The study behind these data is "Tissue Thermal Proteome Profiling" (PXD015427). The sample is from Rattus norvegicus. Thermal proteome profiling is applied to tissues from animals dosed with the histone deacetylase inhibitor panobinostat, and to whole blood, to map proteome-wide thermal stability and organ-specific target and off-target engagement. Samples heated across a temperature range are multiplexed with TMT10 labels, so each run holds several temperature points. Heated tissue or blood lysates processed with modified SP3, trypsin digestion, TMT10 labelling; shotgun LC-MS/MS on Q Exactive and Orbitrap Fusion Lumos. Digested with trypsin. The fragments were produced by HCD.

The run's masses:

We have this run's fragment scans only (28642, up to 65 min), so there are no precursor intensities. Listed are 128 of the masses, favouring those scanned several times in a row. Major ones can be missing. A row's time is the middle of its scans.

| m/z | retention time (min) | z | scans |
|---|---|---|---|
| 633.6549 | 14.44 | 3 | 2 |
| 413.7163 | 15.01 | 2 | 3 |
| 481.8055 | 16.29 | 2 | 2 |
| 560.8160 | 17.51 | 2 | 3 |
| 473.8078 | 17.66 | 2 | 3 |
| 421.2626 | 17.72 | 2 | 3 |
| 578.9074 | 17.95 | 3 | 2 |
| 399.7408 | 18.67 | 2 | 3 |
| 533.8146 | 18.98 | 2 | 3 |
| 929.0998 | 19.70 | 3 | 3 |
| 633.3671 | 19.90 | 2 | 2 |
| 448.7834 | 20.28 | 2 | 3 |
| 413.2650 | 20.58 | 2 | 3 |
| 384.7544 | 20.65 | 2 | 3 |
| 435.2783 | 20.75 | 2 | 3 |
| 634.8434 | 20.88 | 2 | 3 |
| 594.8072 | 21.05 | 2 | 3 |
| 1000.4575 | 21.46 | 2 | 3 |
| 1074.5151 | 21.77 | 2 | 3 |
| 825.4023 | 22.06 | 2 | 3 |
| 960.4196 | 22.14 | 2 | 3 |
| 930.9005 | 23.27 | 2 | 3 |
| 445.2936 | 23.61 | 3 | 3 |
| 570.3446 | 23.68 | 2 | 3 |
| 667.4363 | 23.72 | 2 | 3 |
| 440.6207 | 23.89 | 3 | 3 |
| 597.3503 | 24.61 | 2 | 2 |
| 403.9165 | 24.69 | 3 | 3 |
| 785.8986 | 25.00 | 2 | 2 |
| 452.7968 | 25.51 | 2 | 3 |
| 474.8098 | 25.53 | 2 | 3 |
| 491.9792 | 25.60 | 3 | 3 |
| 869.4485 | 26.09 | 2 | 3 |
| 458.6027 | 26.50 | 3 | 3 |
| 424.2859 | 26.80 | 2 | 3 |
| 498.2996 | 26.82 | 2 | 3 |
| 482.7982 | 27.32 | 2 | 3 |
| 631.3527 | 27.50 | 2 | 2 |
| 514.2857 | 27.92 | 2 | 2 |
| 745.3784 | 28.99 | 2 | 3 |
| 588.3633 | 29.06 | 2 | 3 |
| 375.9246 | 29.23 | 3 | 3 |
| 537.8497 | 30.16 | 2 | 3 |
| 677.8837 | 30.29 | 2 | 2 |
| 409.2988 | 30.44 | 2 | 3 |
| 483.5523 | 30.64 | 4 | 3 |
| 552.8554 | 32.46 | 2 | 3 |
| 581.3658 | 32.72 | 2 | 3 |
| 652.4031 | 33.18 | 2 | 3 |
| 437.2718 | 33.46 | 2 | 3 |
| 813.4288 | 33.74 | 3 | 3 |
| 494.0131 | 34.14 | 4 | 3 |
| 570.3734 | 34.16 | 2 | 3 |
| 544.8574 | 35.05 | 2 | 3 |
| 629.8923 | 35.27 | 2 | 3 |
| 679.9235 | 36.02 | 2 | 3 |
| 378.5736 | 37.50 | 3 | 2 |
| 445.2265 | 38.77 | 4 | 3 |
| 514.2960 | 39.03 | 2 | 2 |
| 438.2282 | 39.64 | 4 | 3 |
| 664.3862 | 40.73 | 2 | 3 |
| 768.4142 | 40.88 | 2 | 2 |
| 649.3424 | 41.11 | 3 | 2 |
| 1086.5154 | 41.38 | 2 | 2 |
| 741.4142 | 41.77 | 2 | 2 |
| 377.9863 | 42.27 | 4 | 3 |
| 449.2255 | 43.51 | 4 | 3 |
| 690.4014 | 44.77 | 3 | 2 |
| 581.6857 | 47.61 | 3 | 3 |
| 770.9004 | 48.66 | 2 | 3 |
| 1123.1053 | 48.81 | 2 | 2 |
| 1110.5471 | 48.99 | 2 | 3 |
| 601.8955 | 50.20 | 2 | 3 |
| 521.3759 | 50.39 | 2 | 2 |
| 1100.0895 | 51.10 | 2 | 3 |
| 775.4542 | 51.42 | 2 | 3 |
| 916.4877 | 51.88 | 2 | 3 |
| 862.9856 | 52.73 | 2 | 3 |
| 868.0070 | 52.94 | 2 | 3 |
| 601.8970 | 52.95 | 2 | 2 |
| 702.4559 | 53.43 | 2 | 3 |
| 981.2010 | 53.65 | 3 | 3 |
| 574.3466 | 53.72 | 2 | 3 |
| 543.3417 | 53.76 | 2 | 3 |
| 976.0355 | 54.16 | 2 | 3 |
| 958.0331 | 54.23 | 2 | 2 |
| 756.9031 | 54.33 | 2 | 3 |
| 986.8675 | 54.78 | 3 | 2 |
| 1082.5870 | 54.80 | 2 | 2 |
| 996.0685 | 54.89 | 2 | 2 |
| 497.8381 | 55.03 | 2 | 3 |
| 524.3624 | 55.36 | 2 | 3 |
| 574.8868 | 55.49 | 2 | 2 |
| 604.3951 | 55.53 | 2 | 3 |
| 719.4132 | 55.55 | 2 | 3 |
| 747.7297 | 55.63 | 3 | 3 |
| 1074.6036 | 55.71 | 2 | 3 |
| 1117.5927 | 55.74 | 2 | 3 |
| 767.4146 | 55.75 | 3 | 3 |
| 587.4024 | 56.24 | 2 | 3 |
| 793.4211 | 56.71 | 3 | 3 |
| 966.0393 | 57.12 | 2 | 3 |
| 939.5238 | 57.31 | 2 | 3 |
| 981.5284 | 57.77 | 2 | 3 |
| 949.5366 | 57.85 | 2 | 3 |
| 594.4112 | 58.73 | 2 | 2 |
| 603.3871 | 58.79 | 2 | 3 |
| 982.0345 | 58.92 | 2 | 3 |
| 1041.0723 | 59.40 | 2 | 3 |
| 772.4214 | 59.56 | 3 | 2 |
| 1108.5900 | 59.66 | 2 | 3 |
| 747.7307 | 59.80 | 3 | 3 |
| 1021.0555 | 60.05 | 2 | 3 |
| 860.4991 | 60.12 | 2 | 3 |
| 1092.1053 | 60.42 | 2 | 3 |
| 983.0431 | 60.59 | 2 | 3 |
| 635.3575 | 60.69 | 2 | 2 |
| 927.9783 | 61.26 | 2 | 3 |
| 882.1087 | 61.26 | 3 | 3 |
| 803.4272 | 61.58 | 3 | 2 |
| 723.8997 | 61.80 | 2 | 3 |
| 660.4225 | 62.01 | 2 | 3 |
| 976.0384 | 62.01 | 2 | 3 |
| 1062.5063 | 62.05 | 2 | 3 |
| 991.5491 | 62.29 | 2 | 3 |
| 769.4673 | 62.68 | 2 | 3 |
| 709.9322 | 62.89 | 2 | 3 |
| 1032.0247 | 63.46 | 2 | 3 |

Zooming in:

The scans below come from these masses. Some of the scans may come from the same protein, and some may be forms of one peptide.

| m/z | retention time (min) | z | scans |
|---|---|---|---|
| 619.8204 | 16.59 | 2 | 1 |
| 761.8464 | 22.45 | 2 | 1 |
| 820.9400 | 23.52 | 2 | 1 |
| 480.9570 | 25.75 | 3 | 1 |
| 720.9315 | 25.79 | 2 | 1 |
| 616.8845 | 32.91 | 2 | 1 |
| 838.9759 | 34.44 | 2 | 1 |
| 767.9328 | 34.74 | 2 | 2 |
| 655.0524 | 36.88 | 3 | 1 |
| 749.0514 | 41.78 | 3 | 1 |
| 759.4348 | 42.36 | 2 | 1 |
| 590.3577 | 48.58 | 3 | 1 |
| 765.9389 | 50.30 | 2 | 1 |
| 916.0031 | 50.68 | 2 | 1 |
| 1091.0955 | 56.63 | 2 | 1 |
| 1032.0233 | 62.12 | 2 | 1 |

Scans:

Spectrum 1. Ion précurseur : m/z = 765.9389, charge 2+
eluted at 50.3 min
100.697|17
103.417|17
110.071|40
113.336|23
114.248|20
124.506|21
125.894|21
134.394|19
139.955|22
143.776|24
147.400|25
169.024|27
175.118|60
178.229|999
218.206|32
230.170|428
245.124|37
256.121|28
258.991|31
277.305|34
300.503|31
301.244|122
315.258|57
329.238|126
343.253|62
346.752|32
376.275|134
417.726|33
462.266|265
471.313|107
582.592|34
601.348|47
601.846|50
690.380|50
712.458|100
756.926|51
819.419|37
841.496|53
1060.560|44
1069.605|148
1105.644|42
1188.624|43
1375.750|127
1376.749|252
Marked peaks: 175.12: y1; 230.17: cleaved tag; 245.12: y2-NH3; 315.26: a1; 343.25: b1; 462.27: y4; 471.31: b2; 690.38: y6; 712.46: b4; 756.93: prec-H2O++; 819.42: y7; 841.50: b5; 1060.56: y9; 1069.61: b7; 1188.62: y10
Leading candidate: [TMT6plex]-LQLQELDLSSR (confident)
Source protein: Centromere autoantigen F (Cenpf, A6JGV8)

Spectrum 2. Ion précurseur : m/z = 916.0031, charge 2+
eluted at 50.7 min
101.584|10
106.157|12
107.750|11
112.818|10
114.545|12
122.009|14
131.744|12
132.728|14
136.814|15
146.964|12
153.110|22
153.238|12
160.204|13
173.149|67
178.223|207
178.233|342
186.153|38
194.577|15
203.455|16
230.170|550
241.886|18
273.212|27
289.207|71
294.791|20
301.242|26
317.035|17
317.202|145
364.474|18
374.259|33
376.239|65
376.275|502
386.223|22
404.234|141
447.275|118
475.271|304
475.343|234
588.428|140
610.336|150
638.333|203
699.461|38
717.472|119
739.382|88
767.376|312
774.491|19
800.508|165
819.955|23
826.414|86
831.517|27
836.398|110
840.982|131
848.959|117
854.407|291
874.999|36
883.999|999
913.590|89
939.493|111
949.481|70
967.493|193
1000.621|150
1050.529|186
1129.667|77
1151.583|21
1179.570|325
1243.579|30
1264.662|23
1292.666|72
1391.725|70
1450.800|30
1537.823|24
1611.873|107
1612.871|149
Marked peaks: 230.17: cleaved tag; 289.21: a1; 317.20: b1; 376.24: a2; 376.28: y1; 386.22: b2-H2O; 404.23: b2; 447.28: a3; 475.27: b3; 475.34: y2; 588.43: y3; 610.34: a4; 638.33: b4; 699.46: y4-H2O; 717.47: y4; 739.38: a5; 767.38: b5; 800.51: y5-CH4SO; 826.41: a6; 836.40: b6-H2O; 854.41: b6; 884.00: prec-CH4SO++; 913.59: y6-CH4SO; 939.49: a7; 949.48: b7-H2O; 967.49: b7; 1000.62: y7-CH4SO; 1050.53: b8-CH4SO; 1129.67: y8-CH4SO; 1179.57: b9-CH4SO; 1243.58: b9; 1391.73: b11-CH4SO; 1450.80: y11-CH4SO
Leading candidate: [TMT6plex]-SSAYESLM[Oxidation]EIVK[TMT6plex] (confident)
Source protein: Importin subunit beta-1 (Kpnb1, P52296)

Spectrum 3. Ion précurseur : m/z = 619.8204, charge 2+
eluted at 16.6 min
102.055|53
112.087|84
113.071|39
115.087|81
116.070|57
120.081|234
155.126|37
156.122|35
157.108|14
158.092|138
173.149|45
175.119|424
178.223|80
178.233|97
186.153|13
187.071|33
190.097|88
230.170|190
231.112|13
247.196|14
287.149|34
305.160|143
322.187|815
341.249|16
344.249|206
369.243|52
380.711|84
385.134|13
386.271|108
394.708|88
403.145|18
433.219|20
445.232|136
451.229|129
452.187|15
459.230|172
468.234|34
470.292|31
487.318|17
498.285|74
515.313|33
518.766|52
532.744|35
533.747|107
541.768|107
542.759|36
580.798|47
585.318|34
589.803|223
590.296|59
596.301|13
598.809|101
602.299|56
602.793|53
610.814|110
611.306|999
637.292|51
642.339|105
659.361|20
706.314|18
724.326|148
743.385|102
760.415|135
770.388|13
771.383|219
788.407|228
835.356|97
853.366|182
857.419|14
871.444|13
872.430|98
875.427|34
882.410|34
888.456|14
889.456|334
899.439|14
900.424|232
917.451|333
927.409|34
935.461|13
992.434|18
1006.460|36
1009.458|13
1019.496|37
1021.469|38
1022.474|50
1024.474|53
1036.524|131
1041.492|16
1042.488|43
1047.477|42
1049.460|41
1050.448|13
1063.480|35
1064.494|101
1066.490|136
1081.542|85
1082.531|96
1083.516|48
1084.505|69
Marked peaks: 102.06: imm(E); 112.09: imm(R-NH3); 120.08: imm(F); 157.11: y1-H2O; 158.09: y1-NH3; 175.12: y1; 187.07: int(GE); 230.17: cleaved tag; 305.16: y2-NH3; 322.19: y2; 386.27: b1; 394.71: b5++; 403.15: int(ESGE); 433.22: y3-H2O; 451.23: y3; 459.23: b6++; 487.32: a2; 498.29: b2-NH3; 515.31: b2; 585.32: b3-NH3; 610.81: prec-H2O++; 611.31: prec-NH3++; 637.29: y5; 642.34: b4-NH3; 659.36: b4; 706.31: y6-H2O; 724.33: y6; 760.42: a5; 771.38: b5-NH3; 788.41: b5; 835.36: y7-H2O; 853.37: y7; 889.46: a6; 899.44: b6-H2O; 900.42: b6-NH3; 917.45: b6
Leading candidate: [TMT6plex]-RESGEEFR (confident)
Source protein: Alpha-2-macroglobulin receptor-associated protein (Lrpap1, Q99068)

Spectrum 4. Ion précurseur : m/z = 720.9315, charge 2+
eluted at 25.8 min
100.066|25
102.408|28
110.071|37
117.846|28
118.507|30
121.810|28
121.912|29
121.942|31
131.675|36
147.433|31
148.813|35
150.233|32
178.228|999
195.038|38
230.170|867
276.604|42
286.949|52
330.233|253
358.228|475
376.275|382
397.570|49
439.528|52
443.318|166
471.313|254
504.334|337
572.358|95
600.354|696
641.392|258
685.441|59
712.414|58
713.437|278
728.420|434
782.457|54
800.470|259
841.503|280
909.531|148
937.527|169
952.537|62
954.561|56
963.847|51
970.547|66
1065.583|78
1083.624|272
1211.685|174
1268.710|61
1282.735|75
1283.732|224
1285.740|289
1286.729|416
Marked peaks: 110.07: imm(H); 230.17: cleaved tag; 330.23: a1; 358.23: b1; 376.28: y1; 443.32: a2; 471.31: b2; 504.33: y2; 572.36: a3; 600.35: b3; 641.39: y3; 685.44: a4; 712.41: prec-NH3++; 713.44: b4; 728.42: y4; 782.46: b5-H2O; 800.47: b5; 841.50: y5; 909.53: a6; 937.53: b6; 952.54: y6-H2O; 970.55: y6; 1065.58: b7; 1083.62: y7
Leading candidate: [TMT6plex]-QLEISHQK[TMT6plex] (confident)
Source protein: Alpha-2-macroglobulin receptor-associated protein (Lrpap1, Q99068)

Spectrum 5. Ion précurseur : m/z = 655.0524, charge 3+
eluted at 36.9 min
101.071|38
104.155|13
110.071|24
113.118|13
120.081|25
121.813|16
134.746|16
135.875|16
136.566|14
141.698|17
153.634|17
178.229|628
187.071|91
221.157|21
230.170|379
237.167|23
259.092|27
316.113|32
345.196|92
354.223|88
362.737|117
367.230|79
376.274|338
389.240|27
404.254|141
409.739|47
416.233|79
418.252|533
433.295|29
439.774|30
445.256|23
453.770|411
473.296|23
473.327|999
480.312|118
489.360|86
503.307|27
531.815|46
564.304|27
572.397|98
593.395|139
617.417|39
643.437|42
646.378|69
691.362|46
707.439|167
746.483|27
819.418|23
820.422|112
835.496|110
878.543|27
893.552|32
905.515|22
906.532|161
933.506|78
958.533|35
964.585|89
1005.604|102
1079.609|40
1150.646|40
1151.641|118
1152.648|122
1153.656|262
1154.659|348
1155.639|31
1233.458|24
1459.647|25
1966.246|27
Marked peaks: 101.07: imm(Q); 110.07: imm(H); 187.07: int(GE); 230.17: cleaved tag; 237.17: y2++; 259.09: int(EE); 316.11: int(GEE); 354.22: b4++; 367.23: b1; 376.27: y1; 409.74: b5-NH3++; 418.25: b5++; 445.26: b6-NH3++; 453.77: b6++; 473.33: y2; 480.31: b2; 503.31: b7++; 531.82: b8++; 572.40: y3; 593.40: b3; 643.44: y4; 707.44: b4; 835.50: b5; 878.54: a6; 906.53: b6; 958.53: y7; 1005.60: b7
Leading candidate: [TMT6plex]-HLLNQAVGEEAVPK[TMT6plex] (confident)
Source protein: Nuclear speckle splicing regulatory protein 1 (Nsrp1, Q4FZU3)

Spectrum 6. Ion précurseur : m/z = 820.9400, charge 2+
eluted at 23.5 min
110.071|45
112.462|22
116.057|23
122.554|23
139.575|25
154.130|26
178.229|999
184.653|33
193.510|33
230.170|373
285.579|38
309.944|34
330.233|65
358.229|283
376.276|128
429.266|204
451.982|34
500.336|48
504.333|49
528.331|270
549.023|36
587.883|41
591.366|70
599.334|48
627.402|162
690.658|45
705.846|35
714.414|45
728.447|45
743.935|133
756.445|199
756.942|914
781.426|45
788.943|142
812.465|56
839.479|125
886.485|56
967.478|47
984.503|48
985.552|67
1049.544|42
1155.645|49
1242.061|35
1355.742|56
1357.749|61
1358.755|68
Marked peaks: 230.17: cleaved tag; 330.23: a1; 358.23: b1; 376.28: y1; 429.27: b2; 500.34: a3; 504.33: y2; 528.33: b3; 591.37: y3; 627.40: b4; 728.45: a5; 756.45: b5; 788.94: prec-CH4SO++; 839.48: b6-CH4SO; 1049.54: y7-CH4SO
Leading candidate: [TMT6plex]-QAVVEM[Oxidation]M[Oxidation]SQK[TMT6plex] (confident)
Source protein: Prefoldin subunit 5 (Pfdn5, B5DFN4)

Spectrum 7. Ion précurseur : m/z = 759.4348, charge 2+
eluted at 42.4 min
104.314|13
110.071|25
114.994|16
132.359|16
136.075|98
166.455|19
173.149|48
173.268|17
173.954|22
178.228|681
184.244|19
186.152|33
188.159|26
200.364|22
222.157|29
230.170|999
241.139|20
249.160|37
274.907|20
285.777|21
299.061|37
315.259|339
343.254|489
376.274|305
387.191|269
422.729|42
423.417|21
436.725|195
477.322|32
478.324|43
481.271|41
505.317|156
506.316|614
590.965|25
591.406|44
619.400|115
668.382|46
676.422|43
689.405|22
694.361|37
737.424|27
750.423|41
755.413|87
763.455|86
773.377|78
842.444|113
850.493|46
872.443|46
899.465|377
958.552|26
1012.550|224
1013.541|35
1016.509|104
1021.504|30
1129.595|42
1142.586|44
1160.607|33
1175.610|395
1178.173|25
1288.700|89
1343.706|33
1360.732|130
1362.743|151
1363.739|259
Marked peaks: 136.08: imm(Y); 230.17: cleaved tag; 315.26: a1; 343.25: b1; 376.27: y1; 478.32: a2; 505.32: y2; 506.32: b2; 591.41: a3; 619.40: b3; 668.38: y3; 676.42: b4; 750.42: prec-H2O++; 755.41: y4; 763.46: b5; 842.44: y5; 850.49: b6; 899.47: y6; 1012.55: y7; 1013.54: b7; 1142.59: b8; 1175.61: y8
Leading candidate: [TMT6plex]-IYIGSSYEK[TMT6plex] (confident)
Source protein: Carboxypeptidase B2 (Cpb2, Q9EQV9)

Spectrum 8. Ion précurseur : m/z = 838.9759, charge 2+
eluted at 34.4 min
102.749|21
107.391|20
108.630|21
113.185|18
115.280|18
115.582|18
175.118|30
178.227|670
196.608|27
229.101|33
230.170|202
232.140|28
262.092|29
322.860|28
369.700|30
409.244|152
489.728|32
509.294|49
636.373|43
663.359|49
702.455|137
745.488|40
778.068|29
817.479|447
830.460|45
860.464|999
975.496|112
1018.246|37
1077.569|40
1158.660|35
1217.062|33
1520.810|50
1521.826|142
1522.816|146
Marked peaks: 175.12: y1; 229.10: int(PM); 230.17: cleaved tag; 232.14: y2; 636.37: b7++; 702.46: b2; 817.48: b3; 830.46: prec-NH3++; 860.46: y8; 975.50: y9; 1158.66: b6
Leading candidate: [TMT6plex]-K[TMT6plex]DDPMLLSSGR (confident)
Source protein: Protein-L-isoaspartate(D-aspartate) O-methyltransferase (Pcmt1, P22062)

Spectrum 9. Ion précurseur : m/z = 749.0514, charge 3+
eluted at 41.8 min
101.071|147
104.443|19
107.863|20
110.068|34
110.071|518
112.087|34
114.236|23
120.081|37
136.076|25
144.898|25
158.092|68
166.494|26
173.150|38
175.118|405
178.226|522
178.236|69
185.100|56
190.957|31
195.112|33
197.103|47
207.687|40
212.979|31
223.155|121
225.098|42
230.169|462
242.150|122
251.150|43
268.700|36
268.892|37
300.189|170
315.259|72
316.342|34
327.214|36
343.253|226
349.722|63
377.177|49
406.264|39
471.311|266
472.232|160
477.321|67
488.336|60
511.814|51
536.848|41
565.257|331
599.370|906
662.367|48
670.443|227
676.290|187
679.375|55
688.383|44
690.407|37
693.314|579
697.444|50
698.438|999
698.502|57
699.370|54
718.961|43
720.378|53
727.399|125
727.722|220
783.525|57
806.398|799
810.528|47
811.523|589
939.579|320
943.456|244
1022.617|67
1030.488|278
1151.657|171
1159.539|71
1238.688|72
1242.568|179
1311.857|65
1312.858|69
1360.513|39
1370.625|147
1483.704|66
Marked peaks: 101.07: imm(Q); 110.07: imm(H); 112.09: imm(R-NH3); 158.09: y1-NH3; 175.12: y1; 197.10: int(SH-CO); 223.16: int(HI-CO); 225.10: int(SH); 230.17: cleaved tag; 242.15: int(LQ); 251.15: int(HI); 315.26: a1; 343.25: b1; 377.18: y3; 471.31: b2; 472.23: y8++; 565.26: y5; 599.37: b3; 670.44: a4; 676.29: y6-NH3; 693.31: y6; 698.44: b4; 720.38: b10++; 727.72: prec-CH4SO+++; 783.53: a5; 806.40: y7; 811.52: b5; 939.58: b6; 943.46: y8; 1022.62: b7-CH4SO; 1030.49: y9; 1151.66: b8-CH4SO; 1159.54: y10; 1238.69: b9-CH4SO; 1242.57: y11-CH4SO; 1370.63: y12-CH4SO; 1483.70: y13-CH4SO
Leading candidate: [TMT6plex]-LQQVLQM[Oxidation]ESHIQSTSDR (confident)
Source protein: Importin subunit beta-1 (Kpnb1, P52296)

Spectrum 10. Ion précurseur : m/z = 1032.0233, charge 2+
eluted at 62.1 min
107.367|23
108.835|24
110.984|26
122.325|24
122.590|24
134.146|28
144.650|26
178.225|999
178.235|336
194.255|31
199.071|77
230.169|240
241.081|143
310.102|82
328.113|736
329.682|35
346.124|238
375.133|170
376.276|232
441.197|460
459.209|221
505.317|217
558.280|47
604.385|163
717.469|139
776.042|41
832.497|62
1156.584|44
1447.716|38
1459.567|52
Marked peaks: 230.17: cleaved tag; 241.08: b2-H2O; 328.11: b3-H2O; 346.12: b3; 375.13: int(VC[Carbamidomethyl]D); 376.28: y1; 441.20: b4-H2O; 459.21: b4; 505.32: y2; 558.28: b5; 604.39: y3; 717.47: y4; 832.50: y5
Leading candidate: [Acetyl]-SESLVVC[Carbamidomethyl]DVAEDLVEK[TMT6plex] (confident)
Source protein: Glia maturation factor beta (Gmfb, Q63228)

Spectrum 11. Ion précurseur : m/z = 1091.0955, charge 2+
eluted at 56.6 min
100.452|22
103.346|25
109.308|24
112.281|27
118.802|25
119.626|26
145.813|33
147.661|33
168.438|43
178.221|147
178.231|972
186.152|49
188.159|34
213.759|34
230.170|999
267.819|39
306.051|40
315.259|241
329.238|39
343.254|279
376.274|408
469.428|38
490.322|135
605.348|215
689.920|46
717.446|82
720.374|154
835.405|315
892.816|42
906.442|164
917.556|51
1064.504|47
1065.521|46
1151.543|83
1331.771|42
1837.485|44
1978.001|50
Marked peaks: 230.17: cleaved tag; 315.26: a1; 343.25: b1; 376.27: y1; 490.32: b2; 605.35: b3; 717.45: y4; 720.37: b4; 835.41: b5; 906.44: b6; 917.56: y6; 1064.50: b8; 1151.54: b9
Leading candidate: [TMT6plex]-LFDDDATGSISLNNIK[TMT6plex] (confident)
Source protein: Centrin 4 (Cetn4, A0A8I5ZYD1)

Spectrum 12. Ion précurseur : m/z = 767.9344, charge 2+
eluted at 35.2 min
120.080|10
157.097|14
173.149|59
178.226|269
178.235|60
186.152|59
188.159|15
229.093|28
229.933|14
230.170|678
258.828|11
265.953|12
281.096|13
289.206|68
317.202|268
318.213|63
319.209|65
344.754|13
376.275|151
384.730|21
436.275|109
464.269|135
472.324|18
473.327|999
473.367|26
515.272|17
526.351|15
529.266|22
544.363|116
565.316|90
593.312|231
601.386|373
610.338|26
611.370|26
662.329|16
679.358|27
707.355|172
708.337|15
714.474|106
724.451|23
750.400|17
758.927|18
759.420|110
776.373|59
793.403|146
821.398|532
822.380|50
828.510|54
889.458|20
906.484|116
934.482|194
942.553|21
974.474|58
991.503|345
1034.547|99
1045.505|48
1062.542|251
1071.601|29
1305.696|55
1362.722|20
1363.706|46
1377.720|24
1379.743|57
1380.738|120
Marked peaks: 120.08: imm(F); 229.09: int(NN); 230.17: cleaved tag; 289.21: a1; 317.20: b1; 376.28: y1; 436.28: a2; 464.27: b2; 473.33: y2; 526.35: y3-H2O; 544.36: y3; 565.32: a3; 593.31: b3; 601.39: y4; 679.36: a4; 707.36: b4; 714.47: y5; 758.93: prec-H2O++; 759.42: prec-NH3++; 793.40: a5; 821.40: b5; 828.51: y6; 906.48: a6; 934.48: b6; 942.55: y7; 974.47: b7-NH3; 991.50: b7; 1034.55: a8; 1045.51: b8-NH3; 1062.54: b8; 1071.60: y8
Leading candidate: [TMT6plex]-SFENNIGAPK[TMT6plex] (confident)
Source protein: Ly6/PLAUR domain containing 10 like 1 (Lypd10l1, M0RAH8)

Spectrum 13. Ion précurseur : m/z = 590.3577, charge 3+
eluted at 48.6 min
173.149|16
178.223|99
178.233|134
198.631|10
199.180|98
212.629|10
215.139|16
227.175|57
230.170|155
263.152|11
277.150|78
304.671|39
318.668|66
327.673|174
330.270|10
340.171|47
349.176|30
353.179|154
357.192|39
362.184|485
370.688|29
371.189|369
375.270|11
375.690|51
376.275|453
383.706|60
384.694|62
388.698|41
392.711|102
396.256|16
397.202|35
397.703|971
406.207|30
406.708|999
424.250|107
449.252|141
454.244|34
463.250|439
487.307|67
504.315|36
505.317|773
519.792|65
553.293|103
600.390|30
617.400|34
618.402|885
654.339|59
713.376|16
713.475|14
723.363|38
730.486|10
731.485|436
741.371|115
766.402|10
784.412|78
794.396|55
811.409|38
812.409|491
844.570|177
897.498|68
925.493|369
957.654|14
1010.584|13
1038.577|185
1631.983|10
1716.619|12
Marked peaks: 199.18: int(LL-CO); 212.63: b2++; 227.18: int(LL); 230.17: cleaved tag; 277.15: b3++; 318.67: b4-H2O++; 327.67: b4++; 362.18: b5-H2O++; 371.19: b5++; 376.28: y1; 396.26: a2; 397.70: b6-H2O++; 406.71: b6++; 424.25: b2; 454.24: b7-H2O++; 463.25: b7++; 487.31: y2-H2O; 505.32: y2; 519.79: b8++; 553.29: b3; 600.39: y3-H2O; 618.40: y3; 654.34: b4; 713.38: a5; 713.48: y4-H2O; 723.36: b5-H2O; 731.49: y4; 741.37: b5; 784.41: a6; 794.40: b6-H2O; 812.41: b6; 844.57: y5; 897.50: a7; 925.49: b7; 957.65: y6; 1010.58: a8; 1038.58: b8
Leading candidate: [TMT6plex]-GHETSALLILEK[TMT6plex] (confident)
Source protein: Ankyrin repeat domain 28 (Ankrd28, A0A8I6APS9)

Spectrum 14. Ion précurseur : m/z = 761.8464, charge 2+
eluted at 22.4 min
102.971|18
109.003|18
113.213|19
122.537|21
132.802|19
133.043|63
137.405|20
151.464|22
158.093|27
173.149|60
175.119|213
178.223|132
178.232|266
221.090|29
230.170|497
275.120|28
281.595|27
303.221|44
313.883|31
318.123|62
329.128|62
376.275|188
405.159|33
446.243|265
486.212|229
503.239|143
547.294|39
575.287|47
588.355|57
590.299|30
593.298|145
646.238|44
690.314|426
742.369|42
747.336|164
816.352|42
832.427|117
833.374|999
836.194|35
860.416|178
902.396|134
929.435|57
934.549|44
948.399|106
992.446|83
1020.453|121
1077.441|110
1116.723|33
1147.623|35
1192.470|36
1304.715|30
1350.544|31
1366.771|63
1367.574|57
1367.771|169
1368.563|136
Marked peaks: 133.04: imm(C(cam)); 158.09: y1-NH3; 175.12: y1; 230.17: cleaved tag; 303.22: a1; 318.12: y2-NH3; 329.13: int(C[Carbamidomethyl]PA); 446.24: b2; 486.21: y4-NH3; 503.24: y4; 547.29: a3; 575.29: b3; 646.24: y5-NH3; 690.31: b4; 747.34: b5; 816.35: y7-NH3; 832.43: a6; 833.37: y7; 860.42: b6; 948.40: y8; 1020.45: b7; 1077.44: y9; 1192.47: y10
Leading candidate: [TMT6plex]-TDEN[Deamidated]GLC[Carbamidomethyl]PAC[Carbamidomethyl]R (confident)
Source protein: CCR4-NOT transcription complex, subunit 4 (Cnot4, A0ABZ3NNF0)

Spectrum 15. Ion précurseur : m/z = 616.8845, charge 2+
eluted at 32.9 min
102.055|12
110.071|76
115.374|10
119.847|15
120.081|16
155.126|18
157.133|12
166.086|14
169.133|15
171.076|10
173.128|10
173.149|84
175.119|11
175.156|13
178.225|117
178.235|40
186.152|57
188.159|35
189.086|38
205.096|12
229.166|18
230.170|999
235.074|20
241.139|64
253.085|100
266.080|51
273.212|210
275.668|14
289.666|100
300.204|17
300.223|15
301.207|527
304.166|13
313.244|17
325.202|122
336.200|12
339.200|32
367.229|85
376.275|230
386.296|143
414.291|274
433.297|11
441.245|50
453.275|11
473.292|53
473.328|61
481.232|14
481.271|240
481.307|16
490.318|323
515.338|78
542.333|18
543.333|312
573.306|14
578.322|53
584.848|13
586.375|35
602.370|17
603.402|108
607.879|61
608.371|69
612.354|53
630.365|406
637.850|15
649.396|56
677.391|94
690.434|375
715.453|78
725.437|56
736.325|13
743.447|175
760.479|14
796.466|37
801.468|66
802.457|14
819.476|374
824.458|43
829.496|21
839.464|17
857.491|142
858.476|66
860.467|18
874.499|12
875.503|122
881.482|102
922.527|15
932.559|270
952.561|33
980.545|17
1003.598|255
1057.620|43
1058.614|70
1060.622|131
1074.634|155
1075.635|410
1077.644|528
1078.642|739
Marked peaks: 102.06: imm(E); 230.17: cleaved tag; 273.21: a1; 301.21: b1; 376.28: y1; 386.30: a2; 414.29: b2; 473.29: y2-NH3; 490.32: y2; 515.34: a3; 543.33: b3; 586.38: y3-NH3; 602.37: a4; 603.40: y3; 607.88: prec-H2O++; 608.37: prec-NH3++; 612.35: b4-H2O; 630.37: b4; 690.43: y4; 715.45: a5; 725.44: b5-H2O; 743.45: b5; 801.47: y5-H2O; 802.46: y5-NH3; 819.48: y5; 829.50: a6; 857.49: b6; 932.56: y6
Leading candidate: [TMT6plex]-AIESINK[TMT6plex] (probable); or [TMT6plex]-ALESLNK[TMT6plex] (unlikely)
These differ only by I and L, which have the same mass.
Source protein: Carboxypeptidase B2 (Cpb2, Q9EQV9)
Likely interfering peptide: [TMT6plex]-HNPVFGVM[Oxidation]S (2+), giving 253.09: y2; 481.27: b2; 578.32: b3; 677.39: b4; 824.46: b5; 881.48: b6; 980.55: b7

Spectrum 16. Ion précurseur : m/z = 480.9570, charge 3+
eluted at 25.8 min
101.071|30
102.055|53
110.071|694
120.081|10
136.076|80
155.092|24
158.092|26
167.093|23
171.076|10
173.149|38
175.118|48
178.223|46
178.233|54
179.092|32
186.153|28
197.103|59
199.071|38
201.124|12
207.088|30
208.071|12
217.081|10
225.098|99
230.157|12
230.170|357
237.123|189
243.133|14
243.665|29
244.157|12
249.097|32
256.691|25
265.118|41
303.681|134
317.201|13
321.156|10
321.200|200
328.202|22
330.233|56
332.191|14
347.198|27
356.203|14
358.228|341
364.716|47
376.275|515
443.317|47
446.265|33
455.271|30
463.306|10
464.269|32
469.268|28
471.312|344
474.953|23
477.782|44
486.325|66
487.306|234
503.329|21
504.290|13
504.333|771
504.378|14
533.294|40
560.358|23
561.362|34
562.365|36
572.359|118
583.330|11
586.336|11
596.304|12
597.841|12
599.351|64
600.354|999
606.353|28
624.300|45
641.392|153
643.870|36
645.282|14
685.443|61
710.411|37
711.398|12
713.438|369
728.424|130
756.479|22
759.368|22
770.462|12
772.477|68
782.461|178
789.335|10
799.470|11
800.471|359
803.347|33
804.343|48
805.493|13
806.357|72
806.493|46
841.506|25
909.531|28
Same neutral mass as scan 4, in a different charge state and at about the same time. The peaks in common include scan 4's b3, b4, b5, y1, y2, y3, y4 and y5.
Marked peaks: 101.07: imm(Q); 102.06: imm(E); 110.07: imm(H); 197.10: int(SH-CO); 201.12: int(IS); 207.09: int(SH-H2O); 225.10: int(SH); 230.17: cleaved tag; 243.13: int(LE); 244.16: y2-NH3++; 321.20: y3++; 330.23: a1; 356.20: y4-NH3++; 358.23: b1; 364.72: y4++; 376.28: y1; 443.32: a2; 469.27: b6++; 471.31: b2; 474.95: prec-H2O+++; 486.33: y2-H2O; 487.31: y2-NH3; 504.33: y2; 533.29: b7++; 572.36: a3; 583.33: b3-NH3; 600.35: b3; 641.39: y3; 685.44: a4; 710.41: y4-H2O; 711.40: y4-NH3; 713.44: b4; 728.42: y4; 772.48: a5; 782.46: b5-H2O; 800.47: b5; 841.51: y5
Leading candidate: [TMT6plex]-QLEISHQK[TMT6plex] (confident)
Source protein: Alpha-2-macroglobulin receptor-associated protein (Lrpap1, Q99068)

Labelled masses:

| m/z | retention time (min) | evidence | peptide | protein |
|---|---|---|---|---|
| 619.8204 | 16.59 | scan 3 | [TMT6plex]-RESGEEFR | Lrpap1 |
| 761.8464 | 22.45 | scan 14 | [TMT6plex]-TDEN[Deamidated]GLC[Carbamidomethyl]PAC[Carbamidomethyl]R | Cnot4 |
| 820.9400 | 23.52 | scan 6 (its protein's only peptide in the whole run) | [TMT6plex]-QAVVEM[Oxidation]M[Oxidation]SQK[TMT6plex] | Pfdn5 (rests on one peptide) |
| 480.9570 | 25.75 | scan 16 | [TMT6plex]-QLEISHQK[TMT6plex] | Lrpap1 |
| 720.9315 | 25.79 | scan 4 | [TMT6plex]-QLEISHQK[TMT6plex] | Lrpap1 |
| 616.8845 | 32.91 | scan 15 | [TMT6plex]-AIESINK[TMT6plex] | Cpb2 |
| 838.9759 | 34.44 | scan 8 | [TMT6plex]-K[TMT6plex]DDPMLLSSGR | Pcmt1 |
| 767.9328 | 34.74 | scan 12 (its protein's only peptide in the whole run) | [TMT6plex]-SFENNIGAPK[TMT6plex] | Lypd10l1 (rests on one peptide) |
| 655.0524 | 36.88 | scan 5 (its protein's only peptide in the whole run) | [TMT6plex]-HLLNQAVGEEAVPK[TMT6plex] | Nsrp1 (rests on one peptide) |
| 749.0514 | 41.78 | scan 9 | [TMT6plex]-LQQVLQM[Oxidation]ESHIQSTSDR | Kpnb1 |
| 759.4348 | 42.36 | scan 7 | [TMT6plex]-IYIGSSYEK[TMT6plex] | Cpb2 |
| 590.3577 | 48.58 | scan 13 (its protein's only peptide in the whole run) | [TMT6plex]-GHETSALLILEK[TMT6plex] | Ankrd28 (rests on one peptide) |
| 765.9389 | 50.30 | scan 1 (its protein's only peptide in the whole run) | [TMT6plex]-LQLQELDLSSR | Cenpf (rests on one peptide) |
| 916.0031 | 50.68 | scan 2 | [TMT6plex]-SSAYESLM[Oxidation]EIVK[TMT6plex] | Kpnb1 |
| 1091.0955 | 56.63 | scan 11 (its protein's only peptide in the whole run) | [TMT6plex]-LFDDDATGSISLNNIK[TMT6plex] | Cetn4 (rests on one peptide) |
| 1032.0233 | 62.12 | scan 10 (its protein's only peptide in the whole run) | [Acetyl]-SESLVVC[Carbamidomethyl]DVAEDLVEK[TMT6plex] | Gmfb (rests on one peptide) |

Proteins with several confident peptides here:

- Scans 2 and 9: 2 peptides of Importin subunit beta-1 (Kpnb1, P52296). These scans cover residues 525-536 and 557-573 of its 875 residues.
- Scans 3, 4 and 16: 2 peptides of Alpha-2-macroglobulin receptor-associated protein (Lrpap1, Q99068). These scans cover residues 51-58 and 300-307 of its 360 residues.
- Scans 7 and 15: 2 peptides of Carboxypeptidase B2 (Cpb2, Q9EQV9). These scans cover residues 146-154 and 342-348 of its 422 residues.